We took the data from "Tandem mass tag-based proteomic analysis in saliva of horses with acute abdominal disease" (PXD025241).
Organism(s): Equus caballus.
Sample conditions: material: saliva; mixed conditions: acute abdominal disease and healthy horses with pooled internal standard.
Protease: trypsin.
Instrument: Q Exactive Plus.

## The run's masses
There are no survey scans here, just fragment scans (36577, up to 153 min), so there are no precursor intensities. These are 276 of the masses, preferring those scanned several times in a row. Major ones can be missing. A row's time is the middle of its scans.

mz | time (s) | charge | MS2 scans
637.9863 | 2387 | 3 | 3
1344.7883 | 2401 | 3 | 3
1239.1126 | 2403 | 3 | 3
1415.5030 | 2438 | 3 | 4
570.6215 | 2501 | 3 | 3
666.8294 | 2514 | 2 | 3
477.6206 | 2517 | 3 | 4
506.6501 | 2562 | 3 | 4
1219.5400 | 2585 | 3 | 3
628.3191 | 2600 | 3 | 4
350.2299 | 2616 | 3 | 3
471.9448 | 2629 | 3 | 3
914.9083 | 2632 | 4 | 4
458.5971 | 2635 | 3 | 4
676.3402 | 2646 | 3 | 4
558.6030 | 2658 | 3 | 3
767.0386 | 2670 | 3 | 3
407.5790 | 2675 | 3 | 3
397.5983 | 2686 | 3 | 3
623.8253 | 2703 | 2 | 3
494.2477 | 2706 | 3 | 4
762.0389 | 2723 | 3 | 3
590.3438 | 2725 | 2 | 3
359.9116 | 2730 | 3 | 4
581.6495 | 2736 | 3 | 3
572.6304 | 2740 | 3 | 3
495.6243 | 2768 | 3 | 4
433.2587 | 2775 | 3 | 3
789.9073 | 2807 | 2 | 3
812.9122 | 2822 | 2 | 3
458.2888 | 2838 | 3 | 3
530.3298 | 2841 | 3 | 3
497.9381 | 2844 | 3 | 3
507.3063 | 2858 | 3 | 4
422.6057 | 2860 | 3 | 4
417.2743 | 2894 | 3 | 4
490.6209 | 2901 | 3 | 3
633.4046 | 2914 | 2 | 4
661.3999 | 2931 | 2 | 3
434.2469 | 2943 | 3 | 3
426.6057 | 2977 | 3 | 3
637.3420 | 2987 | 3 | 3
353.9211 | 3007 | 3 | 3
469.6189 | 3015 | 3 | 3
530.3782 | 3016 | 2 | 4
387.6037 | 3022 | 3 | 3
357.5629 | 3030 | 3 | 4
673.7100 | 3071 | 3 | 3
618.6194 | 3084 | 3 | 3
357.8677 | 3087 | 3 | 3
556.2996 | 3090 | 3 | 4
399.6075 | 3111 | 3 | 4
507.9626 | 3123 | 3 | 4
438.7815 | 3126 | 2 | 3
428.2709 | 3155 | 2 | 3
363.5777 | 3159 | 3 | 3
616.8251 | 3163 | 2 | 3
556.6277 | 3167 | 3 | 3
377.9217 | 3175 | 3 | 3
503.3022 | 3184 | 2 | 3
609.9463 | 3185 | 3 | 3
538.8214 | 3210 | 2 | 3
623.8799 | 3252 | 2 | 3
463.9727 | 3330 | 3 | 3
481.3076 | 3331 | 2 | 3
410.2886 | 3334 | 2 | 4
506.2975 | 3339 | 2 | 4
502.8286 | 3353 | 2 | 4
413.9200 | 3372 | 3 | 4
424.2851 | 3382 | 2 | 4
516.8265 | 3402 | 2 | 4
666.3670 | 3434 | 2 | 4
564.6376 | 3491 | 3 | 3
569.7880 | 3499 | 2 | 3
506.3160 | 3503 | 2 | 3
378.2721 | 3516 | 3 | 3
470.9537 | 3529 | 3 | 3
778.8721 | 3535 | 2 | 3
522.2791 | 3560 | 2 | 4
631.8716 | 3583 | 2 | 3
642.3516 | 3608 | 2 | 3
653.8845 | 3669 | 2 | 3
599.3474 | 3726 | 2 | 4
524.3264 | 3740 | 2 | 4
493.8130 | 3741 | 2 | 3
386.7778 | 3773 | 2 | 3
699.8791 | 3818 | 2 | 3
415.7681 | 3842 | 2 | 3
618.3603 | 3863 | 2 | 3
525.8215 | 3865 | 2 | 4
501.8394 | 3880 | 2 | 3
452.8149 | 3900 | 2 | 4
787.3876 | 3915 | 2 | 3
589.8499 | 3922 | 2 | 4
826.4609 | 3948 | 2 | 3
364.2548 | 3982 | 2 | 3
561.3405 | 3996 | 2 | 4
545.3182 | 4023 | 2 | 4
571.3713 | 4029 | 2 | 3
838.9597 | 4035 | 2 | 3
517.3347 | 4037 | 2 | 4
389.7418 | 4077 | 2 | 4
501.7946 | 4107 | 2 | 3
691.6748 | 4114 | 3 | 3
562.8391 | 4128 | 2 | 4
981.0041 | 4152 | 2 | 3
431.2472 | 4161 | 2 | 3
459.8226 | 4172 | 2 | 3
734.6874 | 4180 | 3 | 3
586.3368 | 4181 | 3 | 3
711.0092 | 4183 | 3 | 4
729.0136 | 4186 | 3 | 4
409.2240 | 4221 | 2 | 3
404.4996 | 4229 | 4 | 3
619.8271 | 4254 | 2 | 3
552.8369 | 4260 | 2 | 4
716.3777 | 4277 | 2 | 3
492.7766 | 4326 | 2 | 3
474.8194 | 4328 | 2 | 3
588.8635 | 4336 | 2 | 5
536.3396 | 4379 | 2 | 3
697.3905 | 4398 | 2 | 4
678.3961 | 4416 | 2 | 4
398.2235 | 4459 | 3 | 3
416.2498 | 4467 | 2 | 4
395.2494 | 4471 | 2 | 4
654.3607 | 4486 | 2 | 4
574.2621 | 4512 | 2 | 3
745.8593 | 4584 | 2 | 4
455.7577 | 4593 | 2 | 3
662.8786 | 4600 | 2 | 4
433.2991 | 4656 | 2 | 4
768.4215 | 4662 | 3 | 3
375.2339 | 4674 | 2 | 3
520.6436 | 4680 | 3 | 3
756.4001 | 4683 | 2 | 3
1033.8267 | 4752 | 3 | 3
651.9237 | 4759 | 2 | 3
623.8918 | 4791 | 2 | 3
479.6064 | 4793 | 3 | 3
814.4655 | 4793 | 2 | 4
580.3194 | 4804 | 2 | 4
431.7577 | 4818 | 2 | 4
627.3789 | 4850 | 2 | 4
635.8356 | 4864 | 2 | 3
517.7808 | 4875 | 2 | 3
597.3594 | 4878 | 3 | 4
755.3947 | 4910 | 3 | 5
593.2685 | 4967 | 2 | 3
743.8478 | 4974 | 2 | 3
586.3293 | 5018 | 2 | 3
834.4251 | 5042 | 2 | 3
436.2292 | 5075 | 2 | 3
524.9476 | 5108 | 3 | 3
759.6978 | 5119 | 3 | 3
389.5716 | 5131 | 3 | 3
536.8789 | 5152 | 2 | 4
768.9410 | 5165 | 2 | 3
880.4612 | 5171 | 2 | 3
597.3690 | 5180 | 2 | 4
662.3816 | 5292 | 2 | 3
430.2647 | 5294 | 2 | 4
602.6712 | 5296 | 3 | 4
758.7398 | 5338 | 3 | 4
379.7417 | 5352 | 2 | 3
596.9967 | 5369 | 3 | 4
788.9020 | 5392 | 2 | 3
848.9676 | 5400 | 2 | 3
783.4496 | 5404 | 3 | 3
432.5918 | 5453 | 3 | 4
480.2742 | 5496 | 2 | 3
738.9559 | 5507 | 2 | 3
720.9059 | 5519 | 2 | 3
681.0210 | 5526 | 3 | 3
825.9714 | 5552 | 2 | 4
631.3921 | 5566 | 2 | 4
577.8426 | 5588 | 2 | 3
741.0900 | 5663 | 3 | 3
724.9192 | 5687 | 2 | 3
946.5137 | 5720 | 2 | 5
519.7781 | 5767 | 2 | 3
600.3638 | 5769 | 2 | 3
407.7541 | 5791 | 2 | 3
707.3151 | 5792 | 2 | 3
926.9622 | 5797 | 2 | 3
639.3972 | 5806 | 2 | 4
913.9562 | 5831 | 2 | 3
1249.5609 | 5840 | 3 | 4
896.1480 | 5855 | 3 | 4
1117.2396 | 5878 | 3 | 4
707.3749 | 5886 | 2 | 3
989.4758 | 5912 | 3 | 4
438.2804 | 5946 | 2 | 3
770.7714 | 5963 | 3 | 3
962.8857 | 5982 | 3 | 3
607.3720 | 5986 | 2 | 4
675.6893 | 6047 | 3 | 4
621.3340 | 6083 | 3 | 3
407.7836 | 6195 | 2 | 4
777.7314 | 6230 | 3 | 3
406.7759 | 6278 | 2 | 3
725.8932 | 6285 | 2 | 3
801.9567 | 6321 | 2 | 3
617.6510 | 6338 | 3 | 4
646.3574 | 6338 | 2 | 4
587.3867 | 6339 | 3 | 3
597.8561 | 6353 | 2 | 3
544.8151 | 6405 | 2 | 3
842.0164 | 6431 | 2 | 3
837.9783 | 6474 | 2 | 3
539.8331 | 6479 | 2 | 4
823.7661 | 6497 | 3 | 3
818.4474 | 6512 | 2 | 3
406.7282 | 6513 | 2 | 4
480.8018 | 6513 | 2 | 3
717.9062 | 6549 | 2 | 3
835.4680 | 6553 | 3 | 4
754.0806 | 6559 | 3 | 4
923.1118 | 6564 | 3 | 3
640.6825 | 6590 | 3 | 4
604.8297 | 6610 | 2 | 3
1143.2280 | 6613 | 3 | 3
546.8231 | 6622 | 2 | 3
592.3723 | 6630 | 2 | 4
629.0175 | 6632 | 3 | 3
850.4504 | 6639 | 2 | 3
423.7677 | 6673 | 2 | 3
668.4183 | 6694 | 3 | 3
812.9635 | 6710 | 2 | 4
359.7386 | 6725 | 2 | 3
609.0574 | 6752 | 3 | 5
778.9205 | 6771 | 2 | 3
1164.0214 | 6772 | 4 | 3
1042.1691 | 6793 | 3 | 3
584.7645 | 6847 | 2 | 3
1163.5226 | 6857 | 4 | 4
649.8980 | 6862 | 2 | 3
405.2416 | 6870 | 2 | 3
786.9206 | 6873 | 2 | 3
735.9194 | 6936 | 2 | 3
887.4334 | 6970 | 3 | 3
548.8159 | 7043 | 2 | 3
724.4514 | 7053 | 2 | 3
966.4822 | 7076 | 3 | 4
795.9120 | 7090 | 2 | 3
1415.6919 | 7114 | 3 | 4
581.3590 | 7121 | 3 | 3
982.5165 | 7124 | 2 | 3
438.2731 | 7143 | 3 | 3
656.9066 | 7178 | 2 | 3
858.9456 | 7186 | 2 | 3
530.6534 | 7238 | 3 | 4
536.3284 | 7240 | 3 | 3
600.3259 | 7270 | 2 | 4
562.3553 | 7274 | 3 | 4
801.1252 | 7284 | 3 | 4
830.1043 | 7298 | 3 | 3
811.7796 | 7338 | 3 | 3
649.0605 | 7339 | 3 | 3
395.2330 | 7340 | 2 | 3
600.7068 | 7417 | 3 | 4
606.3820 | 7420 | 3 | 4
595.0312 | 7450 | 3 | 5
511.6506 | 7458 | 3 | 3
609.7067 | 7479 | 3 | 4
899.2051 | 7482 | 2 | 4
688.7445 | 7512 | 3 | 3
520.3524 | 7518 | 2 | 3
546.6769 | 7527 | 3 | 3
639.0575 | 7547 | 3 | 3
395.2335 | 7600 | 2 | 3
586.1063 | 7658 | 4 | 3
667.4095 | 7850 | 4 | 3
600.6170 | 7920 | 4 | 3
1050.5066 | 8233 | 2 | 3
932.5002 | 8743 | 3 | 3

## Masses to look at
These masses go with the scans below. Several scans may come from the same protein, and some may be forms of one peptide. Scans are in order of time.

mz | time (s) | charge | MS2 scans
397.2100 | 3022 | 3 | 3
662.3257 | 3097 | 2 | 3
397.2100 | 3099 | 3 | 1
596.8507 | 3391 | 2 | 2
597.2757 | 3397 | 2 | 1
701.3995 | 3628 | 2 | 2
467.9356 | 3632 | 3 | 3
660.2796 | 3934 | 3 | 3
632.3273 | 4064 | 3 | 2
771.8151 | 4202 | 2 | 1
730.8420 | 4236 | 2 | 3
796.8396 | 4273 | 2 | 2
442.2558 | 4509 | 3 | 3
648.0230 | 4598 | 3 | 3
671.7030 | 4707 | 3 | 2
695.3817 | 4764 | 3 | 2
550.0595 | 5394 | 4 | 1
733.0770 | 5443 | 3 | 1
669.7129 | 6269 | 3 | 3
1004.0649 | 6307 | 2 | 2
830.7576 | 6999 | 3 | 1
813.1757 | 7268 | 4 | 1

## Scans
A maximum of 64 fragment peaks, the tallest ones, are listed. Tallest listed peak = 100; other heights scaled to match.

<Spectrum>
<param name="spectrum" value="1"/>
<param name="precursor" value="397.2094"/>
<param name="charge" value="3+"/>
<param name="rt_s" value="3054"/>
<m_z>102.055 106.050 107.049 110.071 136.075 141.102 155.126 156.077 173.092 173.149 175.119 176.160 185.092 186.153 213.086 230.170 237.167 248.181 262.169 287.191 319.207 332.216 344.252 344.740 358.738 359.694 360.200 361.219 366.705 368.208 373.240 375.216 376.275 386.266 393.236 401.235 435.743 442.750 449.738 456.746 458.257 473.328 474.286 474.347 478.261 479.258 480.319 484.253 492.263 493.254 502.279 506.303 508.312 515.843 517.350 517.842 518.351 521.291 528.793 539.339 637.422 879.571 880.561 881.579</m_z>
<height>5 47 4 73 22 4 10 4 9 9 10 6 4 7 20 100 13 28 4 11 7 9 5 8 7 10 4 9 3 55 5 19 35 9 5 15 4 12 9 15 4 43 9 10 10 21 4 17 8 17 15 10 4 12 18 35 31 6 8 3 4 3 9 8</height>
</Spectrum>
Fragment annotation:
106.050 y1
386.266 b1
262.169 b2++
368.208 b4++
449.738 b5++
493.254 b6++
506.303 b2-NH3
359.694 b4-NH3++
484.253 b6-H2O++
110.071 H immonium
136.075 Y immonium
230.170 tag ion
First choice: [TMT6plex]-RHPDYSVS, almost certain, 98%
Protein: Albumin (ALB, P35747)

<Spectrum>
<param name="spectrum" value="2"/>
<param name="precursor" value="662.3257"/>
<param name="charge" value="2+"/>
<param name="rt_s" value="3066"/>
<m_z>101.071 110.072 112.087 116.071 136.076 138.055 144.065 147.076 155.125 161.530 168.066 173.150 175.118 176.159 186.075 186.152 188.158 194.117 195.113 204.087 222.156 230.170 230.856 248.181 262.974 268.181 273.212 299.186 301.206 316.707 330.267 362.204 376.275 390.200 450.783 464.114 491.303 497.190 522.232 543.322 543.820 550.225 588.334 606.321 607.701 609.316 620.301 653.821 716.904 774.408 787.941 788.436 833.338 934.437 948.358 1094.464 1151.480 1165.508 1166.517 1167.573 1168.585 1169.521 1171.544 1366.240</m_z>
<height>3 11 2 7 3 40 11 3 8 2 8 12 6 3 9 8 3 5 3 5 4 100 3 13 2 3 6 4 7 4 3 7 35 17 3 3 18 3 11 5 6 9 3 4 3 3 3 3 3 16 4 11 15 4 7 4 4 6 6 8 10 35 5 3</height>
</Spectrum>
Fragment annotation:
376.275 y1
491.303 y2
606.321 y3
774.408 y5
934.437 y6
390.200 b1
550.225 b2
833.338 b5
948.358 b6
362.204 a1
522.232 a2
230.170 tag ion
First choice: [TMT6plex]-C[Carbamidomethyl]C[Carbamidomethyl]PADDK[TMT6plex], highly likely, 95%
Protein: Albumin (ALB, P35747)

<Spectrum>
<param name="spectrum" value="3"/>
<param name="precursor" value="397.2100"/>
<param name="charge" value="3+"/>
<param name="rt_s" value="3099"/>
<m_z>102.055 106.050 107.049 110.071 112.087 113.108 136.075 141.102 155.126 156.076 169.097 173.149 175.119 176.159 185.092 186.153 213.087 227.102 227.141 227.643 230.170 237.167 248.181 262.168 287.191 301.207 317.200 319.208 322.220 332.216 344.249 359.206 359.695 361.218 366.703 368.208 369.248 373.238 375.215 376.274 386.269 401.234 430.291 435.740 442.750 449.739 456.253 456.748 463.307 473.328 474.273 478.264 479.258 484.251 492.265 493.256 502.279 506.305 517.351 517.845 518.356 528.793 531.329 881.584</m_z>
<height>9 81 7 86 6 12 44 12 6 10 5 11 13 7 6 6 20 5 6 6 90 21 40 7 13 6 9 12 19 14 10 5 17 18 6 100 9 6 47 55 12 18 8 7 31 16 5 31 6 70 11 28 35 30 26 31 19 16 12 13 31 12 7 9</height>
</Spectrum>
The same precursor as scan 1. Recurring here: scan 1's b1, b2++, b4++, b5++, b6++ and y1.
Fragment annotation:
106.050 y1
386.269 b1
262.168 b2++
368.208 b4++
449.739 b5++
493.256 b6++
506.305 b2-NH3
359.206 b4-H2O++
359.695 b4-NH3++
484.251 b6-H2O++
110.071 H immonium
112.087 R-NH3 immonium
136.075 Y immonium
230.170 tag ion
First choice: [TMT6plex]-RHPDYSVS, almost certain, 99%
Protein: Albumin (ALB, P35747)

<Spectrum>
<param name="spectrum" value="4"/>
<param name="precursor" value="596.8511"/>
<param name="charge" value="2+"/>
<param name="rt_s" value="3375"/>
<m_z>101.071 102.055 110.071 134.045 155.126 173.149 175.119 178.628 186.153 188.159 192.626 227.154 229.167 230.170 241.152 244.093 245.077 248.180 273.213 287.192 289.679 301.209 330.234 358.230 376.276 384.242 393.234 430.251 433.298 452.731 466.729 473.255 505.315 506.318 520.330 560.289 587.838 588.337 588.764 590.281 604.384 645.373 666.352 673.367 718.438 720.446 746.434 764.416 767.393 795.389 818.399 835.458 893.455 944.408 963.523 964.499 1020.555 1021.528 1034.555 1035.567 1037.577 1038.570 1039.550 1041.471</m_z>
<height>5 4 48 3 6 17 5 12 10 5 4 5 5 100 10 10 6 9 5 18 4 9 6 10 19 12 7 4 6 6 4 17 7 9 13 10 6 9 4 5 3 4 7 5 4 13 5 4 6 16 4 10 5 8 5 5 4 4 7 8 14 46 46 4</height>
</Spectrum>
Fragment annotation:
376.276 y1
433.298 y2
520.330 y3
720.446 y5
358.230 b1
473.255 b2
560.289 b3
673.367 b4
330.234 a1
588.337 precursor-NH3++
101.071 Q immonium
230.170 tag ion
First choice: [TMT6plex]-QDSISGK[TMT6plex], almost certain, 99%
Protein: Albumin (ALB, P35747)

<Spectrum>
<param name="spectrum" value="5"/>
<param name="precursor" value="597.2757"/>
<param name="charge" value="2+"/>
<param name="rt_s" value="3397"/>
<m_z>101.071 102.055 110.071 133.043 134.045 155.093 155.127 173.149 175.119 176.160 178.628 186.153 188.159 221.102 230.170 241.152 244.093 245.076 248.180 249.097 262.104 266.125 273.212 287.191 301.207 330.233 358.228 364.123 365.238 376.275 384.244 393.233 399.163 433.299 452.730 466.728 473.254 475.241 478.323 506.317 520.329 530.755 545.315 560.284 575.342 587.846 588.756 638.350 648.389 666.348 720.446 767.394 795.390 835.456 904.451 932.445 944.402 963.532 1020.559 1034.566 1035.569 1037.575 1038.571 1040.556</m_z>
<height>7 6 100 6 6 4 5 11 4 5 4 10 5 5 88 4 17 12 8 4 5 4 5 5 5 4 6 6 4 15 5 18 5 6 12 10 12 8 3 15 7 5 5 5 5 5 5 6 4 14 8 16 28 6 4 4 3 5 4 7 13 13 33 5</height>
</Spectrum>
Fragment annotation:
134.045 y1
262.104 y2
399.163 y3
393.233 b1
506.317 b2
666.348 b3
795.390 b4
932.445 b5
466.728 b5++
530.755 b6++
244.093 y2-H2O
245.076 y2-NH3
365.238 a1
478.323 a2
638.350 a3
767.394 a4
904.451 a5
101.071 Q immonium
102.055 E immonium
110.071 H immonium
133.043 C(cam) immonium
230.170 tag ion
First choice: [TMT6plex]-YIC[Carbamidomethyl]EHQD, almost certain, 99%
Protein: Albumin (ALB, P35747)

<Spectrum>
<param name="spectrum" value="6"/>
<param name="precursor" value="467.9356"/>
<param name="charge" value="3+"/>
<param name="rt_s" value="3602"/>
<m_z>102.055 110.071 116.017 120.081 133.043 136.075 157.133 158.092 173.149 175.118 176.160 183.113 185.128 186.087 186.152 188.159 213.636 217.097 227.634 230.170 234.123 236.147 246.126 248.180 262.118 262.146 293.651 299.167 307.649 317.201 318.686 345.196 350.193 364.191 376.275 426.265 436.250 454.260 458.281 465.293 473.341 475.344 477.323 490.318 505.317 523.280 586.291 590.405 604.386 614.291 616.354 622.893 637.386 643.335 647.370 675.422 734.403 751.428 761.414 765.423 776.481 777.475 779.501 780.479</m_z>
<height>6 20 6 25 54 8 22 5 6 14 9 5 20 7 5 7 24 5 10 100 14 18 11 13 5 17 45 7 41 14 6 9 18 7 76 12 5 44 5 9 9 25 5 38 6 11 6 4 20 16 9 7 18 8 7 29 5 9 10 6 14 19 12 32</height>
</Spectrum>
Fragment annotation:
376.275 y1
475.344 y2
604.386 y3
675.422 y4
317.201 b1
454.260 b2
227.634 b2++
614.291 b3
307.649 b3++
364.191 b4++
436.250 b2-H2O
426.265 a2
586.291 a3
102.055 E immonium
110.071 H immonium
133.043 C(cam) immonium
230.170 tag ion
First choice: [TMT6plex]-SHC[Carbamidomethyl]IAEVK[TMT6plex], almost certain, 99%
Protein: Albumin (ALB, P35747)

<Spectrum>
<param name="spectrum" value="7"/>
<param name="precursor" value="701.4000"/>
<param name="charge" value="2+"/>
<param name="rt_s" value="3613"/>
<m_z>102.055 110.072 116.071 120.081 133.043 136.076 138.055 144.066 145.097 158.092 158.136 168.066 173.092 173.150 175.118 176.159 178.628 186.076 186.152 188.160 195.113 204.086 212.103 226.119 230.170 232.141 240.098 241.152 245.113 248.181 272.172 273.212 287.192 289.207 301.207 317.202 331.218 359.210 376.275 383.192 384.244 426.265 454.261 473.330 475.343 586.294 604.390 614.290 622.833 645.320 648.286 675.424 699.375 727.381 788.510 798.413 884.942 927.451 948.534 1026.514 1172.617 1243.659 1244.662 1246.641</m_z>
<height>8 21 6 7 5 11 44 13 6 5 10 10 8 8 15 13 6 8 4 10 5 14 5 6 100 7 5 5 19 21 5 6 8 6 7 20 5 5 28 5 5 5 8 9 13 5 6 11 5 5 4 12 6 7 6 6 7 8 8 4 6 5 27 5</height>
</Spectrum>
Same neutral mass as scan 6, at another charge and at about the same time. Shared peaks include that scan's b1, b2, b3, y1, y2, y3 and y4.
Fragment annotation:
376.275 y1
475.343 y2
604.390 y3
675.424 y4
788.510 y5
948.534 y6
317.202 b1
454.261 b2
614.290 b3
727.381 b4
798.413 b5
927.451 b6
1026.514 b7
289.207 a1
426.265 a2
586.294 a3
699.375 a4
102.055 E immonium
110.072 H immonium
133.043 C(cam) immonium
230.170 tag ion
First choice: [TMT6plex]-SHC[Carbamidomethyl]IAEVK[TMT6plex], almost certain, 99%
Protein: Albumin (ALB, P35747)

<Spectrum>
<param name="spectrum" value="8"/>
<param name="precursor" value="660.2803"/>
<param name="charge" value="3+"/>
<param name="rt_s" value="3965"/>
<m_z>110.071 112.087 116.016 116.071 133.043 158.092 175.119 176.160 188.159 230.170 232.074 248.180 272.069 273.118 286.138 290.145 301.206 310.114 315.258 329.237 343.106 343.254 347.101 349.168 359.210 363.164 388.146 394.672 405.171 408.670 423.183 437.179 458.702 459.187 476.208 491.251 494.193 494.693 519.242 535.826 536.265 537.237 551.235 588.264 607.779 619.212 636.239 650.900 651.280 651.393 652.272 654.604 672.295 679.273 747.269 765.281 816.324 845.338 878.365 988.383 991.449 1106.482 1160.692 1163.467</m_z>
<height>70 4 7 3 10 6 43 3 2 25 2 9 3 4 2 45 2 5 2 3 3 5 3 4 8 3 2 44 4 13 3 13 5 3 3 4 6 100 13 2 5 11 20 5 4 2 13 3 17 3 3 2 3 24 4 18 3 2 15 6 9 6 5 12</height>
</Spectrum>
Fragment annotation:
175.119 y1
290.145 y2
405.171 y3
476.208 y4
636.239 y5
765.281 y6
878.365 y7
991.449 y8
1106.482 y9
359.210 b1
519.242 b2
679.273 b3
816.324 b4
408.670 b4++
437.179 b5++
988.383 b6
494.693 b6++
551.235 b7++
607.779 b8++
672.295 b9++
845.338 b12++
158.092 y1-NH3
273.118 y2-NH3
388.146 y3-NH3
619.212 y5-NH3
747.269 y6-H2O
491.251 a2
651.280 a3
654.604 precursor-NH3+++
232.074 int C[Carbamidomethyl]A
286.138 int GDL
310.114 int HGD
347.101 int C[Carbamidomethyl]AD
110.071 H immonium
112.087 R-NH3 immonium
133.043 C(cam) immonium
230.170 tag ion
First choice: [TMT6plex]-EC[Carbamidomethyl]C[Carbamidomethyl]HGDLLEC[Carbamidomethyl]ADDR, almost certain, 99%
Protein: Albumin (ALB, P35747)

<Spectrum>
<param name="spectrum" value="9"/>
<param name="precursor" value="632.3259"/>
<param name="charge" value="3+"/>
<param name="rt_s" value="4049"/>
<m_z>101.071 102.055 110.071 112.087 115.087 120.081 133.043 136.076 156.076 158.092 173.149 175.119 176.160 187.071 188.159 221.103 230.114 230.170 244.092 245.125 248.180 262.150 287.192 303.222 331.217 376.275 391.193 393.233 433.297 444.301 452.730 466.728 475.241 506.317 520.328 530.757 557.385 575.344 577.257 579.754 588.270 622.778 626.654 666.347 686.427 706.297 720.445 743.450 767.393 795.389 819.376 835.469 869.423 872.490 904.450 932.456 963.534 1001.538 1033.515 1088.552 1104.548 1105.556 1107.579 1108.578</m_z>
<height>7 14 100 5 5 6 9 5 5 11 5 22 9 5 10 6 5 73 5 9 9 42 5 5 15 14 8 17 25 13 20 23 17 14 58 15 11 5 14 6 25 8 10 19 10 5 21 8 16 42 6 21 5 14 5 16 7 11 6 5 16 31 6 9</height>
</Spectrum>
Relative to scan 5, this peptide measures about 701.42 Da heavier. Recurring here: scan 5's b1, b2, b3, b4, b5, b5++ and b6++. Moved by the same mass: scan 5's y1 to 835.469 (y6 here), y2 to 963.534 (y7 here).
Fragment annotation:
376.275 y1
433.297 y2
520.328 y3
720.445 y5
835.469 y6
963.534 y7
393.233 b1
506.317 b2
666.347 b3
795.389 b4
932.456 b5
466.728 b5++
530.757 b6++
588.270 b7++
579.754 b7-NH3++
622.778 b8-H2O++
767.393 a4
904.450 a5
626.654 precursor-NH3+++
244.092 int QD
101.071 Q immonium
102.055 E immonium
110.071 H immonium
133.043 C(cam) immonium
136.076 Y immonium
230.170 tag ion
First choice: [TMT6plex]-YIC[Carbamidomethyl]EHQDSISGK[TMT6plex], highly likely, 90%
Protein: Albumin (ALB, P35747)

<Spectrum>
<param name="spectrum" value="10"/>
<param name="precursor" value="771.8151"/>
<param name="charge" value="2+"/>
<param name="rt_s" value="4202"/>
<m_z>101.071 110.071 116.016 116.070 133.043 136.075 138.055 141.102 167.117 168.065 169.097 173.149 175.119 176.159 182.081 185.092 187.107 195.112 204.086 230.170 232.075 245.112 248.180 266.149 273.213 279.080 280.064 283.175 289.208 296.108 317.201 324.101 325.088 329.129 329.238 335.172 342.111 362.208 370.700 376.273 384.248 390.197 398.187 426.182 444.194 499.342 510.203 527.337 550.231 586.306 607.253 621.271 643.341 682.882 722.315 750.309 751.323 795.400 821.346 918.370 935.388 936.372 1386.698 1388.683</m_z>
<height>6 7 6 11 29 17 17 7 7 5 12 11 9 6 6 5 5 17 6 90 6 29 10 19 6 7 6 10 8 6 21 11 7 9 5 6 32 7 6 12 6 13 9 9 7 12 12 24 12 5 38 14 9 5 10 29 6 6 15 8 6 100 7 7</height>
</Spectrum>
Fragment annotation:
182.081 y1
342.111 y2
510.203 y4
607.253 y5
390.197 b1
550.231 b2
621.271 b3
750.309 b4
821.346 b5
936.372 b6
324.101 y2-H2O
918.370 b6-H2O
362.208 a1
722.315 a4
266.149 int PPA
329.129 int PAC[Carbamidomethyl]
426.182 int PPAC[Carbamidomethyl]
133.043 C(cam) immonium
136.075 Y immonium
230.170 tag ion
First choice: [TMT6plex]-C[Carbamidomethyl]C[Carbamidomethyl]AEADPPAC[Carbamidomethyl]Y, almost certain, 99%
Protein: Albumin (ALB, P35747)

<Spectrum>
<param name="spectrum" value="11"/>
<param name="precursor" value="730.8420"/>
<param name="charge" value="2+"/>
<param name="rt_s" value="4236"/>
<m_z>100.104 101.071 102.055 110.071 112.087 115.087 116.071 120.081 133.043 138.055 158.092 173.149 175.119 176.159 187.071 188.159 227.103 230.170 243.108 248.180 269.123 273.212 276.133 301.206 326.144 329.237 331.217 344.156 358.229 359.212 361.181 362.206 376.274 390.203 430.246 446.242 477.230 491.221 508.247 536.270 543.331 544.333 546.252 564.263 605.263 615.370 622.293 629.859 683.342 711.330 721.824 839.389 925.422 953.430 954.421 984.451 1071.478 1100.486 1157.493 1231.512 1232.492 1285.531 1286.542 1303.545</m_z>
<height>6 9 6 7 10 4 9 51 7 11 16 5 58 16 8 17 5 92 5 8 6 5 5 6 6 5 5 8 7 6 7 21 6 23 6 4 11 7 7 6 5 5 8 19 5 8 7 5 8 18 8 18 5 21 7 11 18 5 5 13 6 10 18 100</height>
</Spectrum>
Fragment annotation:
175.119 y1
361.181 y3
508.247 y4
622.293 y5
984.451 y8
1071.478 y9
390.203 b1
477.230 b2
564.263 b3
711.330 b4
839.389 b5
953.430 b6
1100.486 b7
158.092 y1-NH3
344.156 y3-NH3
491.221 y4-NH3
605.263 y5-NH3
546.252 b3-H2O
362.206 a1
536.270 a3
721.824 precursor-H2O++
187.071 int GE
243.108 int QN
276.133 int FQ
101.071 Q immonium
102.055 E immonium
112.087 R-NH3 immonium
120.081 F immonium
133.043 C(cam) immonium
230.170 tag ion
First choice: [TMT6plex]-C[Carbamidomethyl]SSFQNFGER, almost certain, 99%
Protein: Albumin (ALB, P35747)

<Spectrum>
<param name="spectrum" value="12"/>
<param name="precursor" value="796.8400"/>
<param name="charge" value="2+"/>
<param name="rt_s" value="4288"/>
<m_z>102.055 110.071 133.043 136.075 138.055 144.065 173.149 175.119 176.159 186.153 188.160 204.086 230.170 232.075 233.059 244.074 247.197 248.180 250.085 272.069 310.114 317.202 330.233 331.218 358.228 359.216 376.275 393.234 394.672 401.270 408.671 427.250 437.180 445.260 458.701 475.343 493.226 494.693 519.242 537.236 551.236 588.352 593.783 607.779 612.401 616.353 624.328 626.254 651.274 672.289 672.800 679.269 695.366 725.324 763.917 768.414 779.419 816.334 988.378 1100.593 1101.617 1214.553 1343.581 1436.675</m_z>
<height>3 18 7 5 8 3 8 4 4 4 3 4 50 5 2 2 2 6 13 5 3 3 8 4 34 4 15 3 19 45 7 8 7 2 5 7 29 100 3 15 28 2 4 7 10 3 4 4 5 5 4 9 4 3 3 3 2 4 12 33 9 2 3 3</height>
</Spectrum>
Compared with scan 8, the neutral mass is about 386.15 Da lighter. Shared peaks include that scan's b3, b4, b5++, b6, b6++, b7++, b8++ and b9++. Moved by the same mass: scan 8's y5 to 250.085 (y2 here).
Fragment annotation:
250.085 y2
359.216 b1
519.242 b2
679.269 b3
816.334 b4
437.180 b5++
988.378 b6
494.693 b6++
551.236 b7++
1214.553 b8
607.779 b8++
1343.581 b9
672.289 b9++
232.075 y2-H2O
331.218 a1
651.274 a3
310.114 int HGD
102.055 E immonium
110.071 H immonium
133.043 C(cam) immonium
230.170 tag ion
First choice: [TMT6plex]-EC[Carbamidomethyl]C[Carbamidomethyl]HGDLLEC[Carbamidomethyl]A, almost certain, 99%
Protein: Albumin (ALB, P35747)

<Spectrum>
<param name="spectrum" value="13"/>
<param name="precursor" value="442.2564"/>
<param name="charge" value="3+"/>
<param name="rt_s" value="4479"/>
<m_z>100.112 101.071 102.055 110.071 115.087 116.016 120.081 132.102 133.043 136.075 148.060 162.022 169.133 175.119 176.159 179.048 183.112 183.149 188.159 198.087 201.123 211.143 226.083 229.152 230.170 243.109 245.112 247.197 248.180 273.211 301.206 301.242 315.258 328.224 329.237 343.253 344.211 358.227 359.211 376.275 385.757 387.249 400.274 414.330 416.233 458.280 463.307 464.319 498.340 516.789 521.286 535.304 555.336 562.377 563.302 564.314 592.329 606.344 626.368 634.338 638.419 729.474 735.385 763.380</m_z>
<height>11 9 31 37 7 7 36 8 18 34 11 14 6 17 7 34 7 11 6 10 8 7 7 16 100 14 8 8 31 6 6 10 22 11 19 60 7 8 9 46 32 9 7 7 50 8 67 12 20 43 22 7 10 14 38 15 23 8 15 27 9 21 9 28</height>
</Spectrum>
Fragment annotation:
376.275 y1
463.307 y2
562.377 y3
301.206 b1
416.233 b2
563.302 b3
634.338 b4
763.380 b5
273.211 a1
535.304 a3
606.344 a4
735.385 a5
102.055 E immonium
120.081 F immonium
230.170 tag ion
First choice: [TMT6plex]-ADFAEVSK[TMT6plex], almost certain, 99%
Protein: Albumin (ALB, P35747)

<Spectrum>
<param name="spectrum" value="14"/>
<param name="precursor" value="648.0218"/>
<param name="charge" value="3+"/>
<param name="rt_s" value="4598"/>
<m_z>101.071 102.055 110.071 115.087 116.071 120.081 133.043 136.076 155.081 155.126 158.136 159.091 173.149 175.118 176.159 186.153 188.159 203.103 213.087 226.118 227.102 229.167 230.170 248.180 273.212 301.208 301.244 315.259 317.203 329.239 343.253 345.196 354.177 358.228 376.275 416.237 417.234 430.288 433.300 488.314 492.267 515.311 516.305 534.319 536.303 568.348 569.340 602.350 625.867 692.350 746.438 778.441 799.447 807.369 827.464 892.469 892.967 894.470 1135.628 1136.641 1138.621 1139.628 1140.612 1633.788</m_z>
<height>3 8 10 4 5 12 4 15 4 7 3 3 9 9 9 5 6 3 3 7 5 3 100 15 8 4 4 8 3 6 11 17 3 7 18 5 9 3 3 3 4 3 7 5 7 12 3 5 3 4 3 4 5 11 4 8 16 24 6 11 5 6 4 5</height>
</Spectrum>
Fragment annotation:
376.275 y1
536.303 y2
778.441 y4
568.348 y5++
625.867 y6++
799.447 y9++
345.196 b1
492.267 b2
692.350 b4
807.369 b5
317.203 a1
102.055 E immonium
120.081 F immonium
133.043 C(cam) immonium
230.170 tag ion
First choice: [TMT6plex]-DFAEDK[TMT6plex]EIC[Carbamidomethyl]K[TMT6plex], almost certain, 99%
Protein: Albumin (ALB, P35747)

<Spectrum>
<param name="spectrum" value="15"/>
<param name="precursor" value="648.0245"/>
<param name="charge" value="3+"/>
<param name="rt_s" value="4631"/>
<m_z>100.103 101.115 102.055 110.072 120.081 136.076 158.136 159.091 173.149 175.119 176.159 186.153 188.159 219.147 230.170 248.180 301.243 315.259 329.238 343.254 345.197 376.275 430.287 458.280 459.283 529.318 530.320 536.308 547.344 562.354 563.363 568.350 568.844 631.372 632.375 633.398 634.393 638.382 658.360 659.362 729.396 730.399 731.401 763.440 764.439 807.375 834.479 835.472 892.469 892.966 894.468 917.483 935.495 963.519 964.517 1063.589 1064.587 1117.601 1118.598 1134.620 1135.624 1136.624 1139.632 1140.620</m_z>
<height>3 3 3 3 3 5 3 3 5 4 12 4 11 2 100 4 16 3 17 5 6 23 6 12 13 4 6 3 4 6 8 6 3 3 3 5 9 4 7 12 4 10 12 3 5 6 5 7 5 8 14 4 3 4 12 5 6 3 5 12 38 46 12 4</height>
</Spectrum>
The same precursor as scan 14. Recurring here: that scan's b1, b5, y1, y2 and y5++.
Fragment annotation:
376.275 y1
536.308 y2
568.350 y5++
345.197 b1
807.375 b5
102.055 E immonium
120.081 F immonium
230.170 tag ion
First choice: [TMT6plex]-DFAEDK[TMT6plex]EIC[Carbamidomethyl]K[TMT6plex], about even, 50%
Protein: Albumin (ALB, P35747), if the peptide is right

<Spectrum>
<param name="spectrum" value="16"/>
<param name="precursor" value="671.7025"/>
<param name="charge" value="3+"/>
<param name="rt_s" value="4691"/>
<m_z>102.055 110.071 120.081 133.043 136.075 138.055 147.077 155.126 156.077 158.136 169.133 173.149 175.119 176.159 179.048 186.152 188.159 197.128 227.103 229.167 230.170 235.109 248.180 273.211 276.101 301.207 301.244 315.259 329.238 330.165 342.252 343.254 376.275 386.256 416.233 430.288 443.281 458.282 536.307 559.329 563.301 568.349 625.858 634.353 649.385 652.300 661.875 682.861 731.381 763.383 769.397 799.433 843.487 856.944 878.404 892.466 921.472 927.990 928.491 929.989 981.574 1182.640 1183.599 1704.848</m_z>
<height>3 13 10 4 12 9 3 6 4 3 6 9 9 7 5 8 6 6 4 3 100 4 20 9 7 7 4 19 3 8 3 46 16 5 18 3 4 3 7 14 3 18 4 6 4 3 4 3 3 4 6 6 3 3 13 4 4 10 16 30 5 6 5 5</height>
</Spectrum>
Relative to scan 14, the neutral mass is about 71.04 Da heavier. The peaks in common include that scan's y1, y2, y5++, y6++ and y9++. Moved by the same mass: that scan's b1 to 416.233 (b2 here), b2 to 563.301 (b3 here), b4 to 763.383 (b5 here), b5 to 878.404 (b6 here).
Fragment annotation:
376.275 y1
536.307 y2
649.385 y3
568.349 y5++
625.858 y6++
799.433 y9++
856.944 y10++
301.207 b1
416.233 b2
563.301 b3
763.383 b5
878.404 b6
682.861 b8++
273.211 a1
102.055 E immonium
120.081 F immonium
133.043 C(cam) immonium
230.170 tag ion
First choice: [TMT6plex]-ADFAEDK[TMT6plex]EIC[Carbamidomethyl]K[TMT6plex], almost certain, 99%
Protein: Albumin (ALB, P35747)

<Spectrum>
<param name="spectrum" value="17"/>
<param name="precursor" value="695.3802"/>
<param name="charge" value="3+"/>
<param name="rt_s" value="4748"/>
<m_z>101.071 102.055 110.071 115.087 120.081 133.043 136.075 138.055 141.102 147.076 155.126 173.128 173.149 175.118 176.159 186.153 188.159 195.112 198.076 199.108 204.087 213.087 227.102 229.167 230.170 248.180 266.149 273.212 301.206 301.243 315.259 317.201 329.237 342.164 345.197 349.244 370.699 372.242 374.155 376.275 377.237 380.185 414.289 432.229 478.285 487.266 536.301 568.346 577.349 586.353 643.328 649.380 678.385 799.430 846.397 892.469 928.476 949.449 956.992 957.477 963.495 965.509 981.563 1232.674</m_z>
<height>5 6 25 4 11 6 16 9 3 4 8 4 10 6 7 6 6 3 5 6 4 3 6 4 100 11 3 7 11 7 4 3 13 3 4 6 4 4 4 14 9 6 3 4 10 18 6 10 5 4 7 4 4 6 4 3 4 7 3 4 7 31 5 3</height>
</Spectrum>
Compared with scan 16, this peptide measures about 71.03 Da heavier. Recurring here: that scan's b1, y1, y2, y3, y5++ and y9++. Shifted by that mass, divided by the ion's charge: scan 16's b2 to 487.266 (b3 here), b6 to 949.449 (b7 here), y10++ to 892.469 (y11++ here).
Fragment annotation:
376.275 y1
536.301 y2
649.380 y3
568.346 y5++
799.430 y9++
892.469 y11++
301.206 b1
372.242 b2
487.266 b3
949.449 b7
273.212 a1
102.055 E immonium
120.081 F immonium
133.043 C(cam) immonium
230.170 tag ion
First choice: [TMT6plex]-AADFAEDK[TMT6plex]EIC[Carbamidomethyl]K[TMT6plex], almost certain, 99%
Protein: Albumin (ALB, P35747)

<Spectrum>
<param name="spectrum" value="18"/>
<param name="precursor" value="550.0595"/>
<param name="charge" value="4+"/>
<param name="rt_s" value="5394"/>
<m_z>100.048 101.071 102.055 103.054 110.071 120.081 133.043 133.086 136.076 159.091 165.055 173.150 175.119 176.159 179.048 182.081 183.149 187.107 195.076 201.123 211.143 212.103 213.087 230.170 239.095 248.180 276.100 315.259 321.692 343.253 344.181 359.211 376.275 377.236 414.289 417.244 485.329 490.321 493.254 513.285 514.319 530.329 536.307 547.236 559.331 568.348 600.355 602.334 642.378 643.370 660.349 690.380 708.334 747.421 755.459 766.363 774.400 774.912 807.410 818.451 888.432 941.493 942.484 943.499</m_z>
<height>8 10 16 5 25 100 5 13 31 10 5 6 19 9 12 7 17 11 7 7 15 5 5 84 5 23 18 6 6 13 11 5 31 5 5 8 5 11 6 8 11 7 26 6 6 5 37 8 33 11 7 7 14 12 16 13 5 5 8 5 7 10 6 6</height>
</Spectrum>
Against scan 17, this peptide measures about 113.09 Da heavier. Shared peaks include that scan's y1, y2 and y5++. Moved by the same mass: scan 17's b1 to 414.289 (b2 here), b2 to 485.329 (b3 here), b3 to 600.355 (b4 here).
Fragment annotation:
376.275 y1
536.307 y2
568.348 y5++
690.380 y7++
343.253 b1
414.289 b2
485.329 b3
600.355 b4
747.421 b5
818.451 b6
774.912 b10++
315.259 a1
602.334 int EDK[TMT6plex]
102.055 E immonium
120.081 F immonium
133.043 C(cam) immonium
230.170 tag ion
First choice: [TMT6plex]-LAADFAEDK[TMT6plex]EIC[Carbamidomethyl]K[TMT6plex], almost certain, 99%
Protein: Albumin (ALB, P35747)

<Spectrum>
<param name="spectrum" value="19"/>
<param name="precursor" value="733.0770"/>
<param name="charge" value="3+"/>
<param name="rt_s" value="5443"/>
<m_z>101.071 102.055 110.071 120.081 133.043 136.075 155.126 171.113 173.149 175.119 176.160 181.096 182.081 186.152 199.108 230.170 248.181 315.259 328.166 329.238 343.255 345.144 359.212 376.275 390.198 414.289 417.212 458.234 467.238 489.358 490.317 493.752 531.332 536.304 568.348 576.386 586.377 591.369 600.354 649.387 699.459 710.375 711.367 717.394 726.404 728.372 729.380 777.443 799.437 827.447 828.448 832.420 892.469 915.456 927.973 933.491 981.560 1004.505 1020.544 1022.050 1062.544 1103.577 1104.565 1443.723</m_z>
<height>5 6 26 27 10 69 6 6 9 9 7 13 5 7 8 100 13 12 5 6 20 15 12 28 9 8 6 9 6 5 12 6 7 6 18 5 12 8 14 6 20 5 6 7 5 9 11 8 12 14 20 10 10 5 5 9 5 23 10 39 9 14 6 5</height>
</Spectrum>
The same neutral mass as scan 18, at another charge. The peaks in common include that scan's b1, b2, b4, y1, y2 and y5++.
Fragment annotation:
376.275 y1
536.304 y2
649.387 y3
568.348 y5++
799.437 y9++
892.469 y11++
927.973 y12++
343.255 b1
414.289 b2
600.354 b4
1062.544 b8
717.394 y8-NH3++
315.259 a1
102.055 E immonium
120.081 F immonium
133.043 C(cam) immonium
230.170 tag ion
First choice: [TMT6plex]-LAADFAEDK[TMT6plex]EIC[Carbamidomethyl]K[TMT6plex], almost certain, 99%
Protein: Albumin (ALB, P35747)

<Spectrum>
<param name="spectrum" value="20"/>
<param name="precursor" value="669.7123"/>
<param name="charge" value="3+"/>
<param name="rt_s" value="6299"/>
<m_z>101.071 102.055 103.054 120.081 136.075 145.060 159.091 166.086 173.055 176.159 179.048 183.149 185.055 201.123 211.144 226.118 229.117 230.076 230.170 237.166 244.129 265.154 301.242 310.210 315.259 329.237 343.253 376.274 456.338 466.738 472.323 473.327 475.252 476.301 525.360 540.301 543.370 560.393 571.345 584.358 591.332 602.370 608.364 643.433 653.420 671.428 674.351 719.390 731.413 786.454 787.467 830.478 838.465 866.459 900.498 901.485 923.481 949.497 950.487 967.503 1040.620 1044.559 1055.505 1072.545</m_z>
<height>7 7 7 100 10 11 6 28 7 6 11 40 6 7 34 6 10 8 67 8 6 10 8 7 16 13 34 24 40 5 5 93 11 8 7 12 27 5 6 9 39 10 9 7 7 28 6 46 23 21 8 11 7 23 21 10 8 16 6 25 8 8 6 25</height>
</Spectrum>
Fragment annotation:
376.274 y1
473.327 y2
237.166 y2++
602.370 y3
731.413 y4
830.478 y5
1040.620 y7
329.237 b1
476.301 b2
591.332 b3
719.390 b4
866.459 b5
967.503 b6
584.358 y3-H2O
949.497 b6-H2O
950.487 b6-NH3
301.242 a1
838.465 a5
183.149 int PL-CO
201.123 int VE-CO
211.144 int PL
229.117 int VE
310.210 int PLV
101.071 Q immonium
102.055 E immonium
120.081 F immonium
230.170 tag ion
First choice: [TMT6plex]-VFDQFTPLVEEPK[TMT6plex], almost certain, 99%
Protein: Albumin (ALB, P35747)

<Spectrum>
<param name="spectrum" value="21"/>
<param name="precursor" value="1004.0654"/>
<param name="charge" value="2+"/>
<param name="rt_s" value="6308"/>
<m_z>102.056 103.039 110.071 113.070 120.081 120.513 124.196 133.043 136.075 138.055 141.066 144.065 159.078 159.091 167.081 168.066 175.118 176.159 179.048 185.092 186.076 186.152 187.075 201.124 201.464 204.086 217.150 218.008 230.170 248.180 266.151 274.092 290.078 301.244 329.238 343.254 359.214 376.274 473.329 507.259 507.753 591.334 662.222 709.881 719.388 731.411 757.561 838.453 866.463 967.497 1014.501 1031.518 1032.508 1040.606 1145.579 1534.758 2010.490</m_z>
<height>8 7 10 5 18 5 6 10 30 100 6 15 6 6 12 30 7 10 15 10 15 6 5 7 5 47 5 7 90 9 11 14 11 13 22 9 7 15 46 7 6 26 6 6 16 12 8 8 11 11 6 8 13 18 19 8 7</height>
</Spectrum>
The same neutral mass as scan 20, in a different charge state and at about the same time. The peaks in common include scan 20's b3, b4, b5, b6, y1, y2, y4 and y7.
Fragment annotation:
376.274 y1
473.329 y2
731.411 y4
1040.606 y7
329.238 b1
591.334 b3
719.388 b4
866.463 b5
967.497 b6
301.244 a1
102.056 E immonium
120.081 F immonium
230.170 tag ion
First choice: [TMT6plex]-VFDQFTPLVEEPK[TMT6plex], almost certain, 99%
Protein: Albumin (ALB, P35747)

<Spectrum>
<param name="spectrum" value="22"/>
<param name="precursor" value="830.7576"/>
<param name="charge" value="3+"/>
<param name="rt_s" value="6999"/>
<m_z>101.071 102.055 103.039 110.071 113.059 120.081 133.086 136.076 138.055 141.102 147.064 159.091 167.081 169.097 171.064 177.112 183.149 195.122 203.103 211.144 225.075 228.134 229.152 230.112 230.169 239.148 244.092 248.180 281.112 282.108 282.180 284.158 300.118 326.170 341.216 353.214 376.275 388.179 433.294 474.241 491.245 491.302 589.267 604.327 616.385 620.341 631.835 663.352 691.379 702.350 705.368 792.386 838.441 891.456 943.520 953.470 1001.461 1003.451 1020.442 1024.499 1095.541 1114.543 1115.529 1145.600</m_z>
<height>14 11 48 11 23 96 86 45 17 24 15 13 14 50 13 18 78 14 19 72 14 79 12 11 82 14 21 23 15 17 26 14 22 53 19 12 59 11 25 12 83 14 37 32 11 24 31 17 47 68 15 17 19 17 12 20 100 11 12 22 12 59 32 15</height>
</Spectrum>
Fragment annotation:
376.275 y1
491.302 y2
620.341 y3
691.379 y4
838.441 y5
953.470 y6
1024.499 y7
1095.541 y8
474.241 b2
589.267 b3
702.350 b4
1001.461 b7
1114.543 b8
631.835 y10-NH3++
282.108 int PSD-H2O
282.180 int LPA
300.118 int PSD
326.170 int DLP
353.214 int PALA
102.055 E immonium
120.081 F immonium
230.169 tag ion
First choice: [TMT6plex]-EDDLPSDLPALAADFAEDK[TMT6plex], almost certain, 99%
Protein: Albumin (ALB, P35747)

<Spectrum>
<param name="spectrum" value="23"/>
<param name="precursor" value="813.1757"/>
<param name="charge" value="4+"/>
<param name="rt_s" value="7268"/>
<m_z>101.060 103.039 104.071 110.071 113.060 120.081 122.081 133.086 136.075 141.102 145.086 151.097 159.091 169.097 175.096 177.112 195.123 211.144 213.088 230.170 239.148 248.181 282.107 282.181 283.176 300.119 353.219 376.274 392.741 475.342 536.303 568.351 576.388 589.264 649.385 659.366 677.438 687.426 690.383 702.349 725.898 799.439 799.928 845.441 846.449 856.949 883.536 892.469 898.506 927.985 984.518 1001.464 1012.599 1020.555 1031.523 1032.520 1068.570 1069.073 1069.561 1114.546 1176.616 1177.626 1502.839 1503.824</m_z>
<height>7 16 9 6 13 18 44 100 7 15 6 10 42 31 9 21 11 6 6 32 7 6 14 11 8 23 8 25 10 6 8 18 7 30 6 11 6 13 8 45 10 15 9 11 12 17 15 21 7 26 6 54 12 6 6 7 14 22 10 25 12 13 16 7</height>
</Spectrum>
Against scan 22, the neutral mass is about 759.42 Da heavier. Recurring here: scan 22's b3, b4, b7, b8 and y1.
Fragment annotation:
376.274 y1
536.303 y2
649.385 y3
568.351 y5++
690.383 y7++
725.898 y8++
799.439 y9++
856.949 y10++
892.469 y11++
927.985 y12++
984.518 y13++
1068.570 y15++
589.264 b3
702.349 b4
1001.464 b7
1114.546 b8
282.107 int PSD-H2O
282.181 int LPA
300.119 int PSD
353.219 int PALA
120.081 F immonium
230.170 tag ion
1069.073 y15++ 13C
First choice: [TMT6plex]-EDDLPSDLPALAADFAEDK[TMT6plex]EIC[Carbamidomethyl]K[TMT6plex], almost certain, 99%
Protein: Albumin (ALB, P35747)
Probable co-eluting peptide: [TMT6plex]-NPAFWWLIPDTADTTVK[TMT6plex], 3+, precursor 811.78. Ions: y2 475.342, y3 576.388, b4 659.366, y4 677.438, b6 1031.523

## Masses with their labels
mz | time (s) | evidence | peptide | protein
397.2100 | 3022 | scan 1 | [TMT6plex]-RHPDYSVS | ALB
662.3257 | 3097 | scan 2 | [TMT6plex]-C[Carbamidomethyl]C[Carbamidomethyl]PADDK[TMT6plex] | ALB
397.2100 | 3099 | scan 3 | [TMT6plex]-RHPDYSVS | ALB
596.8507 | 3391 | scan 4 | [TMT6plex]-QDSISGK[TMT6plex] | ALB
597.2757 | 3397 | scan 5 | [TMT6plex]-YIC[Carbamidomethyl]EHQD | ALB
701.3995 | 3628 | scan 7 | [TMT6plex]-SHC[Carbamidomethyl]IAEVK[TMT6plex] | ALB
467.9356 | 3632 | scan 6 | [TMT6plex]-SHC[Carbamidomethyl]IAEVK[TMT6plex] | ALB
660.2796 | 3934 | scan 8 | [TMT6plex]-EC[Carbamidomethyl]C[Carbamidomethyl]HGDLLEC[Carbamidomethyl]ADDR | ALB
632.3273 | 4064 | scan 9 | [TMT6plex]-YIC[Carbamidomethyl]EHQDSISGK[TMT6plex] | ALB
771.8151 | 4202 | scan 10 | [TMT6plex]-C[Carbamidomethyl]C[Carbamidomethyl]AEADPPAC[Carbamidomethyl]Y | ALB
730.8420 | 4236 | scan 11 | [TMT6plex]-C[Carbamidomethyl]SSFQNFGER | ALB
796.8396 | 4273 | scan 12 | [TMT6plex]-EC[Carbamidomethyl]C[Carbamidomethyl]HGDLLEC[Carbamidomethyl]A | ALB
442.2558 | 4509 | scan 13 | [TMT6plex]-ADFAEVSK[TMT6plex] | ALB
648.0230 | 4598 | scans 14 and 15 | [TMT6plex]-DFAEDK[TMT6plex]EIC[Carbamidomethyl]K[TMT6plex] | ALB
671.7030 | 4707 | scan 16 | [TMT6plex]-ADFAEDK[TMT6plex]EIC[Carbamidomethyl]K[TMT6plex] | ALB
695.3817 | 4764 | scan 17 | [TMT6plex]-AADFAEDK[TMT6plex]EIC[Carbamidomethyl]K[TMT6plex] | ALB
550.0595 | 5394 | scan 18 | [TMT6plex]-LAADFAEDK[TMT6plex]EIC[Carbamidomethyl]K[TMT6plex] | ALB
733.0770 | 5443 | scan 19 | [TMT6plex]-LAADFAEDK[TMT6plex]EIC[Carbamidomethyl]K[TMT6plex] | ALB
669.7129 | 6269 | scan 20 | [TMT6plex]-VFDQFTPLVEEPK[TMT6plex] | ALB
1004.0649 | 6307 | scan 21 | [TMT6plex]-VFDQFTPLVEEPK[TMT6plex] | ALB
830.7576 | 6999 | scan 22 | [TMT6plex]-EDDLPSDLPALAADFAEDK[TMT6plex] | ALB
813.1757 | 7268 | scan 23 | [TMT6plex]-EDDLPSDLPALAADFAEDK[TMT6plex]EIC[Carbamidomethyl]K[TMT6plex] | ALB

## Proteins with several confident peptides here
- Scans 1, 2, 3, 4, 5, 6, 7, 8, 9, 10, 11, 12, 13, 14, 16, 17, 18, 19, 20, 21, 22 and 23: 18 peptides of Albumin (ALB, P35747). These scans cover residues 191-197, 223-232, 249-256, 267-280, 286-297, 310-340, 360-367, 383-393 and 396-408 of its 607 residues. Scan 15 may belong here too.